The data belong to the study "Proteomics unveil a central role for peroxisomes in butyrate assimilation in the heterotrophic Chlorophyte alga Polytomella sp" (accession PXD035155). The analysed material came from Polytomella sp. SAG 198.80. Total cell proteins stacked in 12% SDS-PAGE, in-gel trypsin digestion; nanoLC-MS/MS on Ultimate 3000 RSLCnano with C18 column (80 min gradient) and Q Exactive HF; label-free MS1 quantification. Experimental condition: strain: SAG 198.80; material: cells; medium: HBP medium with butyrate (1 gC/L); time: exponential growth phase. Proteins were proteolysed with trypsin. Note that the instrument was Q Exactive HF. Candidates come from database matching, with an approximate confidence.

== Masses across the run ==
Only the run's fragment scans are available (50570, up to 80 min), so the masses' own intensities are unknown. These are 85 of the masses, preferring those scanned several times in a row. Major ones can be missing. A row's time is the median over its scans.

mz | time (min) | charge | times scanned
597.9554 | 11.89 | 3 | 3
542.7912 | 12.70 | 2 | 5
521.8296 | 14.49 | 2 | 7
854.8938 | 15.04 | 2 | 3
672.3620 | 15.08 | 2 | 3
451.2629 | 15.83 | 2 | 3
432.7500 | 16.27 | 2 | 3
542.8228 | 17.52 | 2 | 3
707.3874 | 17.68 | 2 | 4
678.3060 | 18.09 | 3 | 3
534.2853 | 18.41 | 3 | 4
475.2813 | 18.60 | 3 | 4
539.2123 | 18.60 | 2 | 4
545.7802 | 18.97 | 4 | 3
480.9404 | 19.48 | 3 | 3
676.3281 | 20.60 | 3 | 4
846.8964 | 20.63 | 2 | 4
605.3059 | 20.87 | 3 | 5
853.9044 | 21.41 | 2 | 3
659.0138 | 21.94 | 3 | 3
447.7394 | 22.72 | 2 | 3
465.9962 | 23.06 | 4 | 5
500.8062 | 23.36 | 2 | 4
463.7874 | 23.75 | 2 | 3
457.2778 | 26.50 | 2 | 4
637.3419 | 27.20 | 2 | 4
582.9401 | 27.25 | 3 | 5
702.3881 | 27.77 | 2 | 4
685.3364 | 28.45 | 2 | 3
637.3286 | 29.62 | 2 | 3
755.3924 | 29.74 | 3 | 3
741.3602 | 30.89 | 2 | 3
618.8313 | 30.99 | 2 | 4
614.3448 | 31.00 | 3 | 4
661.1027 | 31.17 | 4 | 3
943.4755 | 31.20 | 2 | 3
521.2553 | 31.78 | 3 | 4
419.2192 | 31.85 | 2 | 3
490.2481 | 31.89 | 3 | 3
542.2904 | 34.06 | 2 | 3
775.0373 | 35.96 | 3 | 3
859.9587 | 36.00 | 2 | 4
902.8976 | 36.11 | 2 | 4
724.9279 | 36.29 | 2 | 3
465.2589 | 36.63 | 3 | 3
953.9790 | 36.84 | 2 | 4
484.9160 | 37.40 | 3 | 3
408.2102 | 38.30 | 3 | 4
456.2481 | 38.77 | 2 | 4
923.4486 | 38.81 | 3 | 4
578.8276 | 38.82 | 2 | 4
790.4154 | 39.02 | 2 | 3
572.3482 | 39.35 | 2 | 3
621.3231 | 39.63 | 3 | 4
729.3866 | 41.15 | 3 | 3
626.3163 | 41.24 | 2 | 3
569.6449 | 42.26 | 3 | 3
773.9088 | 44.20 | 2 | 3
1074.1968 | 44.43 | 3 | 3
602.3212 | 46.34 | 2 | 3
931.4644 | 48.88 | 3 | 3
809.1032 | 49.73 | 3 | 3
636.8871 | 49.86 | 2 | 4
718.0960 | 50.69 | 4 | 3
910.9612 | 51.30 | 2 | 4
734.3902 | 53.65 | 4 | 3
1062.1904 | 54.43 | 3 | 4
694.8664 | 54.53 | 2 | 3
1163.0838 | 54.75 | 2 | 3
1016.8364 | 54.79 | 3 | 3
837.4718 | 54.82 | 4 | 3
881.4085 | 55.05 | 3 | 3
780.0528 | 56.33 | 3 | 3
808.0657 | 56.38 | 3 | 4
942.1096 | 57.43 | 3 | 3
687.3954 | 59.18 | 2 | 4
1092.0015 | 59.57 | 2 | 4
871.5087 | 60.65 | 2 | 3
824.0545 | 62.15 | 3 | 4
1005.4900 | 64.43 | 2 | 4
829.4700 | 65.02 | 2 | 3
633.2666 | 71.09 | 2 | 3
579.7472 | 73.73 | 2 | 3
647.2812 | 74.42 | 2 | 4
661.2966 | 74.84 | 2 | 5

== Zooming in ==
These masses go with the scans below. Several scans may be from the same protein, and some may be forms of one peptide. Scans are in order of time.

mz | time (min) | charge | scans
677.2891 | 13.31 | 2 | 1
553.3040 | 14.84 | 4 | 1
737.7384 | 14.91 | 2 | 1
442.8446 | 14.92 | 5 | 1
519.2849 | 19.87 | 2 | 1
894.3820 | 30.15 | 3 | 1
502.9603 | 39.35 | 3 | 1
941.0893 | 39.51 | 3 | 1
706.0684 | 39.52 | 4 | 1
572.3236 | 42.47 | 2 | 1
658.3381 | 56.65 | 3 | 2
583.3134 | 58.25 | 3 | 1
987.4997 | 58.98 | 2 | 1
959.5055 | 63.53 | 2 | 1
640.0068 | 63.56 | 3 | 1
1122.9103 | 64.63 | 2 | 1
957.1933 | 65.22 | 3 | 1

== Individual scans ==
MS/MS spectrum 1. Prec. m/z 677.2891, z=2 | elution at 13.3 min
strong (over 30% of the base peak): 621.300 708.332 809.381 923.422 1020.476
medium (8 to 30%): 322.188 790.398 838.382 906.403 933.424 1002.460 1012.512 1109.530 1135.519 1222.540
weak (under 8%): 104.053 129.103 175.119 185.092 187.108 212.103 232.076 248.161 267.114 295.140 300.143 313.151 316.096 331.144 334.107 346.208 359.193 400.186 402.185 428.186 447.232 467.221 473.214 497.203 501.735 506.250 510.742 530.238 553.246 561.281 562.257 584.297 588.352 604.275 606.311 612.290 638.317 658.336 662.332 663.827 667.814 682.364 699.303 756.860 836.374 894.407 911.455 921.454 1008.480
Best match: MSDPNTSPSDFR (0.99)
Ion assignments: 1020.476 = y9 | 621.300 = y5 | 809.381 = y7 | 708.332 = y6 | 923.422 = y8 | 322.188 = y2 | 906.403 = y8-NH3 | 1002.460 = y9-H2O | 1222.540 = y11 | 501.735 = y9-H2O++ | 510.742 = y9++ | 212.103 = int(PN) | 313.151 = int(PNT) | 604.275 = y5-NH3 | 175.119 = y1 | 316.096 = b3-H2O | 334.107 = b3 | 104.053 = M immonium | 295.140 = int(PNT-H2O) | 400.186 = int(PNTS) | 185.092 = int(SP)

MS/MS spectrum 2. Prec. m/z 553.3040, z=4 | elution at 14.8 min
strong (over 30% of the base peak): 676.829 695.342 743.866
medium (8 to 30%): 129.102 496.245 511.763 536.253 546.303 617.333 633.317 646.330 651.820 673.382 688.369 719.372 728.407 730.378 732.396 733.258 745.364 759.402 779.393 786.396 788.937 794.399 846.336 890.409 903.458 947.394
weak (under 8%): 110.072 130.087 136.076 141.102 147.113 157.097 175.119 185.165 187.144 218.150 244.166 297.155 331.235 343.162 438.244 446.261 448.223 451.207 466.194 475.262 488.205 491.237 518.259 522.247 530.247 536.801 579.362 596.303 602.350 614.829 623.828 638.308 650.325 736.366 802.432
Best match: YKEGGVLIRPGHTEAGVDLAK (0.90)
Ion assignments: 673.382 = y7 | 129.102 = y1-H2O | 788.937 = y15++ | 732.396 = y14++ | 730.378 = b7-NH3 | 511.763 = y10-H2O++ | 802.432 = y8 | 136.076 = Y immonium | 147.113 = y1 | 110.072 = H immonium | 218.150 = y2 | 602.350 = y6 | 331.235 = y3 | 130.087 = y1-NH3 | 446.261 = y4

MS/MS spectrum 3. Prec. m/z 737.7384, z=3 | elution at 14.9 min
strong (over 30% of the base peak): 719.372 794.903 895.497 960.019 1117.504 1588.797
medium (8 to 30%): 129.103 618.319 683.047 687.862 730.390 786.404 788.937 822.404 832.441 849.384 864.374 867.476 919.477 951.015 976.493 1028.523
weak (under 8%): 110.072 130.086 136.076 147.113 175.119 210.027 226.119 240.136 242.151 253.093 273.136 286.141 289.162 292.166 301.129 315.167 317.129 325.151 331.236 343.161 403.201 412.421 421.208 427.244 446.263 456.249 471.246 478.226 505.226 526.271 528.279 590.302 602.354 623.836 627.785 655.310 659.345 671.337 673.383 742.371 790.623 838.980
Best match: YKEGGVLIRPGHTEAGVDLAK as its M+1 isotope (0.90)
Ion assignments: 960.019 = y19++ | 895.497 = y18++ | 951.015 = y19-H2O++ | 683.047 = y20+++ | 788.937 = y15++ | 129.103 = y1-H2O | 730.390 = b7-NH3 | 421.208 = b3 | 292.166 = b2 | 446.263 = y4 | 136.076 = Y immonium | 147.113 = y1 | 673.383 = y7 | 602.354 = y6 | 331.236 = y3 | 110.072 = H immonium | 478.226 = b4 | 403.201 = b3-H2O | 130.086 = y1-NH3 | 343.161 = int(EGGV) | 315.167 = int(KEG)

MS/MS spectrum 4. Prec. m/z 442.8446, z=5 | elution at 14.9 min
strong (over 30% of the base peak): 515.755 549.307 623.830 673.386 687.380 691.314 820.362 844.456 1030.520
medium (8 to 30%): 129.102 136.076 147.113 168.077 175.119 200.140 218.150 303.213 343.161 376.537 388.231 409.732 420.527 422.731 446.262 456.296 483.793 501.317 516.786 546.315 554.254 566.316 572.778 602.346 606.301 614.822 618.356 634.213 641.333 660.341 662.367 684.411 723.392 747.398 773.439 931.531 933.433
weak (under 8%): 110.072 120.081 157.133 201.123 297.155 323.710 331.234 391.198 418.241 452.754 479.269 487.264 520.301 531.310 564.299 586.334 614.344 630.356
The same neutral mass as scan 2, in a different charge state and at about the same time. Shared peaks include scan 2's y1, y2, y3, y4, y6 and y7.
Best match: YKEGGVLIRPGHTEAGVDLAK (0.90)
Ion assignments: 673.386 = y7 | 136.076 = Y immonium | 129.102 = y1-H2O | 446.262 = y4 | 602.346 = y6 | 147.113 = y1 | 747.398 = b7 | 218.150 = y2 | 200.140 = y2-H2O | 723.392 = y14-H2O++ | 331.234 = y3 | 201.123 = y2-NH3 | 110.072 = H immonium

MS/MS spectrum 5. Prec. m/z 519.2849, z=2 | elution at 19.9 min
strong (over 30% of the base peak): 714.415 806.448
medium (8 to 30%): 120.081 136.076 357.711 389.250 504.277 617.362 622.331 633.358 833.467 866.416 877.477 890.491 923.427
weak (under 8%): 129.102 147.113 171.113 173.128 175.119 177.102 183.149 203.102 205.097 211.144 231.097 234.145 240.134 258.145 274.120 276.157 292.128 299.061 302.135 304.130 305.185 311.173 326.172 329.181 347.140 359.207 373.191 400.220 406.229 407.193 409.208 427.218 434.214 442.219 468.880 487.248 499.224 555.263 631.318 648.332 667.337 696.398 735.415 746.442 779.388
Best match: FGSILNTASK (0.99)
Ion assignments: 633.358 = y6 | 890.491 = y9 | 120.081 = F immonium | 833.467 = y8 | 406.229 = y4 | 746.442 = y7 | 205.097 = b2 | 258.145 = int(GSI) | 292.128 = b3 | 129.102 = y1-H2O | 234.145 = y2 | 274.120 = b3-H2O | 177.102 = a2 | 147.113 = y1 | 240.134 = int(GSI-H2O) | 329.181 = int(LNT) | 311.173 = int(LNT-H2O) | 400.220 = int(LNTA) | 305.185 = y3

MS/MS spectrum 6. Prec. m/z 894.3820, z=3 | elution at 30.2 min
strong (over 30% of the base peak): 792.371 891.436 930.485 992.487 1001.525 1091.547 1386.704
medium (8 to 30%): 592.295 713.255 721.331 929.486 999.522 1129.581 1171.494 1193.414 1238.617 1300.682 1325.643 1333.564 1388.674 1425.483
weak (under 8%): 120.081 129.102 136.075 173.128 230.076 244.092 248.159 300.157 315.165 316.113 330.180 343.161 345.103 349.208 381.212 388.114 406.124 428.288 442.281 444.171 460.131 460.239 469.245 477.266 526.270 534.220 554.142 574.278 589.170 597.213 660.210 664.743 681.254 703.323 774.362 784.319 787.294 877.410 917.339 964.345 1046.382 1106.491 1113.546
Best match: NDDDEAKEEM[Oxidation]YSFVTVAEDQTTK (0.99)
Ion assignments: 992.487 = y9 | 792.371 = y7 | 891.436 = y8 | 1091.547 = y10 | 1238.617 = y11 | 721.331 = y6 | 1425.483 = b12-H2O | 592.295 = y5 | 1193.414 = b10 | 1325.643 = y12 | 713.255 = b12-H2O++ | 477.266 = y4 | 1046.382 = b9 | 460.239 = y4-NH3 | 589.170 = b5 | 917.339 = b8 | 703.323 = y6-H2O | 349.208 = y3 | 774.362 = y7-H2O | 660.210 = b6 | 534.220 = int(KEEM[Oxidation]) | 460.131 = b4 | 136.075 = Y immonium | 597.213 = b10++ | 230.076 = b2 | 787.294 = b13-NH3++ | 574.278 = y5-H2O | 120.081 = F immonium | 244.092 = int(DQ) | 300.157 = int(VAE) | 406.124 = int(EEM[Oxidation]) | 388.114 = int(EEM[Oxidation]-H2O) | 444.171 = int(AEDQ) | 129.102 = y1-H2O | 345.103 = b3 | 248.159 = y2 | 316.113 = int(DEA)

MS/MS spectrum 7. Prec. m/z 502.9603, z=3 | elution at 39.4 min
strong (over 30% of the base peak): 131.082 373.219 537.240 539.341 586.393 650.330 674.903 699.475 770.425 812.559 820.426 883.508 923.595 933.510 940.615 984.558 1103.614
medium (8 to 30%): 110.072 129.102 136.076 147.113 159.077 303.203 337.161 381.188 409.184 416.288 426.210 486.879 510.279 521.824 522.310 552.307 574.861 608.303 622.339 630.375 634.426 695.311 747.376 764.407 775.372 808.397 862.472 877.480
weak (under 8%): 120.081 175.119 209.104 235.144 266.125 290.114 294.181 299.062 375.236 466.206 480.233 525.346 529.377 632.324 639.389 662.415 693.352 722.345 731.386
Best match: SAAEAHQILGILGVK (0.99)
Ion assignments: 940.615 = y9 | 812.559 = y8 | 699.475 = y7 | 586.393 = y6 | 539.341 = y10++ | 674.903 = y13++ | 923.595 = y9-NH3 | 131.082 = a2 | 416.288 = y4 | 695.311 = b7 | 574.861 = y11++ | 303.203 = y3 | 159.077 = b2 | 622.339 = b13-H2O++ | 110.072 = H immonium | 808.397 = b8 | 409.184 = int(AEAH) | 147.113 = y1 | 337.161 = int(AHQ) | 129.102 = y1-H2O | 630.375 = y12-H2O++ | 639.389 = y12++ | 466.206 = int(EAHQ) | 209.104 = int(AH) | 266.125 = int(HQ) | 529.377 = y5

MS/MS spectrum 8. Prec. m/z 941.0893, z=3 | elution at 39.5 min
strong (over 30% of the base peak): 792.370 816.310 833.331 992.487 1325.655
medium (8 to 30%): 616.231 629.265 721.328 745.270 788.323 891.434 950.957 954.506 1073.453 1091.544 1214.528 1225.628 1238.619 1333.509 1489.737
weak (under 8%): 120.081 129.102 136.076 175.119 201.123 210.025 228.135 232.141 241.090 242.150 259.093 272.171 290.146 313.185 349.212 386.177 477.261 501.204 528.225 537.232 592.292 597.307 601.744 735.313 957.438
Compared with scan 6, this peptide measures about 140.12 Da heavier. Recurring here: scan 6's y5, y6, y7, y8, y9, y10, y11 and y12. Moved by the same mass: that scan's b10 to 1333.509 (b11 here).
Best match: RNDDDEAKEEMYSFVTVAEDQTTK (0.99)
Ion assignments: 992.487 = y9 | 816.310 = b7 | 1325.655 = y12 | 792.370 = y7 | 745.270 = b6 | 1091.544 = y10 | 891.434 = y8 | 1238.619 = y11 | 721.328 = y6 | 1333.509 = b11 | 616.231 = b5 | 1073.453 = b9 | 601.744 = b10++ | 592.292 = y5 | 528.225 = b9-H2O++ | 501.204 = b4 | 477.261 = y4 | 537.232 = b9++ | 136.076 = Y immonium | 386.177 = b3 | 129.102 = y1-H2O | 259.093 = int(EE) | 349.212 = y3 | 201.123 = int(VT) | 120.081 = F immonium

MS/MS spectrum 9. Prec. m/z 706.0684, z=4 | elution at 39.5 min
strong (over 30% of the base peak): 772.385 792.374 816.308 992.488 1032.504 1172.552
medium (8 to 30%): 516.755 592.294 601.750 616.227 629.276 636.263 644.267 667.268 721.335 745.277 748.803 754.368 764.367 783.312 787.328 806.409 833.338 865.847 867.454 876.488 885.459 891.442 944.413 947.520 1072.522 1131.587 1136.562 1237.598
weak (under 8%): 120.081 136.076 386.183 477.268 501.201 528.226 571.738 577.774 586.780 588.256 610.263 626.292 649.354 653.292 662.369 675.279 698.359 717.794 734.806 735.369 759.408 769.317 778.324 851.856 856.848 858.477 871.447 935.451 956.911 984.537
Same neutral mass as scan 8, in a different charge state and at about the same time. The peaks in common include scan 8's b7, b10++, y4, y5, y6, y7, y8 and y9.
Best match: RNDDDEAKEEMYSFVTVAEDQTTK (0.99)
Ion assignments: 792.374 = y7 | 992.488 = y9 | 816.308 = b7 | 721.335 = y6 | 891.442 = y8 | 783.312 = b13-H2O++ | 865.847 = b14++ | 944.413 = b8 | 745.277 = b6 | 667.268 = b11++ | 592.294 = y5 | 601.750 = b10++ | 748.803 = b12++ | 616.227 = b5 | 644.267 = b16+++ | 856.848 = b14-H2O++ | 956.911 = b16-H2O++ | 528.226 = b9-H2O++ | 120.081 = F immonium | 477.268 = y4 | 501.201 = b4 | 386.183 = b3 | 136.076 = Y immonium
Further peaks fit a co-eluting peptide: QLISSQDIVVPEAC[Carbamidomethyl]SIEVK (3+, m/z 705.70): 735.369 = y6 | 772.385 = b7 | 806.409 = y7 | 935.451 = y8 | 984.537 = b9 | 1032.504 = y9

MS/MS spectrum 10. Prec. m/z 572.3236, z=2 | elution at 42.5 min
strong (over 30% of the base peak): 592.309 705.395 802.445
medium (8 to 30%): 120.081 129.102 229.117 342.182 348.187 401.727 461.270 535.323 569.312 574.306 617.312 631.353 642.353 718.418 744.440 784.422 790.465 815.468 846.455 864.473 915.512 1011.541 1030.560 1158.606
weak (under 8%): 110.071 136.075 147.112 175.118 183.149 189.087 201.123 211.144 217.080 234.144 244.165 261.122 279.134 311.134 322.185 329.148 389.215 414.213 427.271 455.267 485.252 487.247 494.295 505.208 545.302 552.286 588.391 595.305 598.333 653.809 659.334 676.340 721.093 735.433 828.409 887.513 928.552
Best match: IDLPLMLNSK (0.99)
Ion assignments: 802.445 = y7 | 592.309 = y5 | 705.395 = y6 | 229.117 = b2 | 348.187 = y3 | 401.727 = y7++ | 461.270 = y4 | 1030.560 = y9 | 342.182 = int(PLM) | 129.102 = y1-H2O | 569.312 = int(PLMLN) | 201.123 = a2 | 455.267 = int(LPLM) | 147.112 = y1 | 234.144 = y2

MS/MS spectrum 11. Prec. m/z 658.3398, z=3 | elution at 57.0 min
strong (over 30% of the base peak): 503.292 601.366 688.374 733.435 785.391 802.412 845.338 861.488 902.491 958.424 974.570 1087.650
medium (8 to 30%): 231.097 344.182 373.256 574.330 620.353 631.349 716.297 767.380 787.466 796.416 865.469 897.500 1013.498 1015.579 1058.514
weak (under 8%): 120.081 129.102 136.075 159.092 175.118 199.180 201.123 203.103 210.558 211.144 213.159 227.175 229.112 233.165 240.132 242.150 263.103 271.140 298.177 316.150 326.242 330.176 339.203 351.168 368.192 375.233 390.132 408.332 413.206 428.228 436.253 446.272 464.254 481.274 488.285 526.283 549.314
Best match: VGNPLSDIFDLNGGAGALSR (0.99)
Ion assignments: 688.374 = y8 | 802.412 = y9 | 503.292 = y5 | 785.391 = y9-NH3 | 1013.498 = y11-NH3 | 574.330 = y6 | 1058.514 = b10 | 631.349 = y7 | 796.416 = b8 | 897.500 = y10-H2O | 481.274 = b5 | 120.081 = F immonium | 175.118 = y1 | 526.283 = int(PLSDI) | 464.254 = b5-NH3 | 375.233 = y3 | 446.272 = y4 | 298.177 = int(PLS) | 368.192 = b4 | 271.140 = b3 | 316.150 = int(LSD) | 242.150 = int(GAL) | 129.102 = a2 | 351.168 = b4-NH3

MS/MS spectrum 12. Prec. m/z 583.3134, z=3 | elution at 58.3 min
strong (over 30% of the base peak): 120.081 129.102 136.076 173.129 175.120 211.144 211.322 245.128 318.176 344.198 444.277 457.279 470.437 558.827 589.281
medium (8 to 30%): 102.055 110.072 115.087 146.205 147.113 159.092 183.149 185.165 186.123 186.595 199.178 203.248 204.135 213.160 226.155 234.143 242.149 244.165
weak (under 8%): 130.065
Best match: none found

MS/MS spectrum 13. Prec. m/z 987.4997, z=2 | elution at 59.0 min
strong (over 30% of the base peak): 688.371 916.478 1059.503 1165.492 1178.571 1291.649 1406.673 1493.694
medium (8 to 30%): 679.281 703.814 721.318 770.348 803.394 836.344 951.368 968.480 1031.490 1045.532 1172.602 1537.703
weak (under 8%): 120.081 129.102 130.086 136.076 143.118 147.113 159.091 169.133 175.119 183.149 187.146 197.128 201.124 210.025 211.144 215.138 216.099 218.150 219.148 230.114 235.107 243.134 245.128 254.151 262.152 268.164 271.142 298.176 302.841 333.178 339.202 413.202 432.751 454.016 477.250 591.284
Relative to scan 11, the neutral mass is about 0.99 Da heavier. Shared peaks include scan 11's b3, y1 and y8. Shifted by that mass: scan 11's y9 to 803.394.
Best match: VGNPLSDIFDLN[Deamidated]GGAGALSR (0.99)
Ion assignments: 1178.571 = y12 | 1493.694 = y15 | 1291.649 = y13 | 1406.673 = y14 | 688.371 = y8 | 916.478 = y10 | 1031.490 = y11 | 803.394 = y9 | 413.202 = int(PLSD) | 262.152 = y2 | 211.144 = int(PL) | 120.081 = F immonium | 201.124 = int(LS) | 183.149 = int(PL-CO) | 298.176 = int(PLS) | 271.142 = b3 | 175.119 = y1 | 129.102 = a2 | 245.128 = y2-NH3

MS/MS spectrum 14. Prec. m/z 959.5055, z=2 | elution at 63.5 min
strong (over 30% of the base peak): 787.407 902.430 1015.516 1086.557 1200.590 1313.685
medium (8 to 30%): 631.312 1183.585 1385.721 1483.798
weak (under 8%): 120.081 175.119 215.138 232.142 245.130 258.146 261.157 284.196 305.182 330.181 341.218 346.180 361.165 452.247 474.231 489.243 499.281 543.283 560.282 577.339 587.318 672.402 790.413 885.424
Best match: LSFSGLLNAIDGVAAQEGR (0.99)
Ion assignments: 1200.590 = y12 | 1313.685 = y13 | 787.407 = y8 | 1015.516 = y10 | 902.430 = y9 | 1086.557 = y11 | 631.312 = y6 | 1483.798 = y15 | 1183.585 = y12-NH3 | 474.231 = b5-H2O | 587.318 = b6-H2O | 560.282 = y5 | 885.424 = y9-NH3 | 489.243 = y4 | 120.081 = F immonium | 232.142 = y2 | 258.146 = int(SGL) | 330.181 = b3-H2O | 284.196 = int(GLL) | 341.218 = int(LLN) | 175.119 = y1

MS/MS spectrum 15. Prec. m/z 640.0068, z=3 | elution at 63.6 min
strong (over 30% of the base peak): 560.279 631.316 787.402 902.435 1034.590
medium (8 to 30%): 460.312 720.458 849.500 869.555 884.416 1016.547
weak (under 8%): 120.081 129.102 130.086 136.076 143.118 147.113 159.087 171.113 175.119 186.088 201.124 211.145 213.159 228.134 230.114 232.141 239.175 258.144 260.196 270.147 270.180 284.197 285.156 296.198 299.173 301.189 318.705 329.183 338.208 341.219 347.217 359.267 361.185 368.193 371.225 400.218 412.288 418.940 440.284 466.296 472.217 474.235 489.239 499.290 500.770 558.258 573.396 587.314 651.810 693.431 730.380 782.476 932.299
The same neutral mass as scan 14, in a different charge state and at about the same time. The peaks in common include scan 14's y1, y2, y4, y5, y6, y8 and y9.
Best match: LSFSGLLNAIDGVAAQEGR (0.99)
Ion assignments: 902.435 = y9 | 631.316 = y6 | 787.402 = y8 | 560.279 = y5 | 884.416 = y9-H2O | 472.217 = y4-NH3 | 730.380 = y7 | 587.314 = b6-H2O | 489.239 = y4 | 120.081 = F immonium | 361.185 = y3 | 341.219 = int(LLN) | 474.235 = b5-H2O | 299.173 = int(LNA) | 232.141 = y2 | 228.134 = int(LN) | 175.119 = y1 | 186.088 = int(NA) | 201.124 = b2 | 258.144 = int(SGL)
Further peaks fit a co-eluting peptide: VAIVGITGAVGQEFLTVLK (3+, m/z 639.05): 147.113 = y1 | 171.113 = b2 | 260.196 = y2 | 284.197 = b3 | 359.267 = y3 | 440.284 = b5 | 460.312 = y4 | 573.396 = y5 | 782.476 = b9 | 1034.590 = y9

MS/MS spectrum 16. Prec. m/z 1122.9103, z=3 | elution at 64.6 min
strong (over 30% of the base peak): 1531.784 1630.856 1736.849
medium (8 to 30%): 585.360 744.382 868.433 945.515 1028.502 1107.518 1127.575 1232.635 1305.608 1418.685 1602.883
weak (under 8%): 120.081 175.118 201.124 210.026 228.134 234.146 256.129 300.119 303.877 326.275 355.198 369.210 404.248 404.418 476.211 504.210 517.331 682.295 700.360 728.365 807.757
Best match: GSSSTVSLSLDRDLIVPSDGFSSIEDALLGLSK as its M+1 isotope (0.90)
Ion assignments: 1630.856 = b16 | 1531.784 = b15 | 1418.685 = b14 | 1305.608 = b13 | 945.515 = y9 | 868.433 = y17++ | 404.248 = y4 | 517.331 = y5 | 300.119 = int(PSD) | 234.146 = y2 | 201.124 = int(TV) | 120.081 = F immonium

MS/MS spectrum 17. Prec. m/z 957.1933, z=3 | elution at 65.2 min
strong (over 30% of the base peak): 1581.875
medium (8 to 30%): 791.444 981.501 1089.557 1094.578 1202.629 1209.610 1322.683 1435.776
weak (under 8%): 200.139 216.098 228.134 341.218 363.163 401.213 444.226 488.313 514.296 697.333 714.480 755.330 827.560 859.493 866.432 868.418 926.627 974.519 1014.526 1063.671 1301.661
Best match: NLLTNSAVNTFLPEYEHVLLLDLIK (0.90)
Ion assignments: 1581.875 = y13 | 791.444 = y13++ | 1063.671 = y9 | 200.139 = a2 | 926.627 = y8 | 755.330 = int(PEYEHV) | 228.134 = b2 | 827.560 = y7 | 341.218 = b3 | 714.480 = y6 | 488.313 = y4 | 363.163 = int(NTF) | 216.098 = int(TN)

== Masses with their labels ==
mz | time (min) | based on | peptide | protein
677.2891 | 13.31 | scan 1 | MSDPNTSPSDFR | 3,4-dihydroxy-2-butanone-4-phosphate synthase (A0A7S0UW51)
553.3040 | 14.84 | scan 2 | YKEGGVLIRPGHTEAGVDLAK | 3,4-dihydroxy-2-butanone-4-phosphate synthase (A0A7S0UW51)
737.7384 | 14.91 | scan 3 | YKEGGVLIRPGHTEAGVDLAK as its M+1 isotope | 3,4-dihydroxy-2-butanone-4-phosphate synthase (A0A7S0UW51)
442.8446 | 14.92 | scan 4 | YKEGGVLIRPGHTEAGVDLAK | 3,4-dihydroxy-2-butanone-4-phosphate synthase (A0A7S0UW51)
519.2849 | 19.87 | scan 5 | FGSILNTASK | 3,4-dihydroxy-2-butanone-4-phosphate synthase (A0A7S0UW51)
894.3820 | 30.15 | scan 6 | NDDDEAKEEM[Oxidation]YSFVTVAEDQTTK | 60S ribosomal protein L31 (A0A7S0Y7K8)
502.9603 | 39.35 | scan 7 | SAAEAHQILGILGVK | 3,4-dihydroxy-2-butanone-4-phosphate synthase (A0A7S0UW51)
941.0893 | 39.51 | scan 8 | RNDDDEAKEEMYSFVTVAEDQTTK | 60S ribosomal protein L31 (A0A7S0Y7K8)
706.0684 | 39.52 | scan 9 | RNDDDEAKEEMYSFVTVAEDQTTK | 60S ribosomal protein L31 (A0A7S0Y7K8)
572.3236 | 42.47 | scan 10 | IDLPLMLNSK | 3,4-dihydroxy-2-butanone-4-phosphate synthase (A0A7S0UW51)
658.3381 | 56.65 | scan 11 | VGNPLSDIFDLNGGAGALSR | 3,4-dihydroxy-2-butanone-4-phosphate synthase (A0A7S0UW51)
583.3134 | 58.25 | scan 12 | unknown | -
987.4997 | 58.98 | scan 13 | VGNPLSDIFDLN[Deamidated]GGAGALSR | 3,4-dihydroxy-2-butanone-4-phosphate synthase (A0A7S0UW51)
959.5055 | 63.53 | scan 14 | LSFSGLLNAIDGVAAQEGR | Mitochondrial chaperone BCS1-like ATPase lid domain-containing protein (A0A7S0UVA8)
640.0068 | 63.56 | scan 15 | LSFSGLLNAIDGVAAQEGR | Mitochondrial chaperone BCS1-like ATPase lid domain-containing protein (A0A7S0UVA8)
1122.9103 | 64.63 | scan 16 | GSSSTVSLSLDRDLIVPSDGFSSIEDALLGLSK as its M+1 isotope | 3,4-dihydroxy-2-butanone-4-phosphate synthase (A0A7S0UW51)
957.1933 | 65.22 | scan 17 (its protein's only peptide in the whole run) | NLLTNSAVNTFLPEYEHVLLLDLIK | Uncharacterized protein (A0A7S0VCD2) (rests on one peptide)

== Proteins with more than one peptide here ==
- Scans 1, 2, 3, 4, 5, 7, 10, 11, 13 and 16: 7 peptides of 3,4-dihydroxy-2-butanone-4-phosphate synthase (PPAR00522_LOCUS10008, A0A7S0UW51, Polytomella parva). These scans cover residues 53-85, 138-147, 183-194, 204-224, 347-376 and 444-458 of its 491 residues.
- Scans 6, 8 and 9: 2 peptides of 60S ribosomal protein L31 (PPAR00522_LOCUS1009, A0A7S0Y7K8, Polytomella parva). These scans cover residues 101-124 of its 134 residues.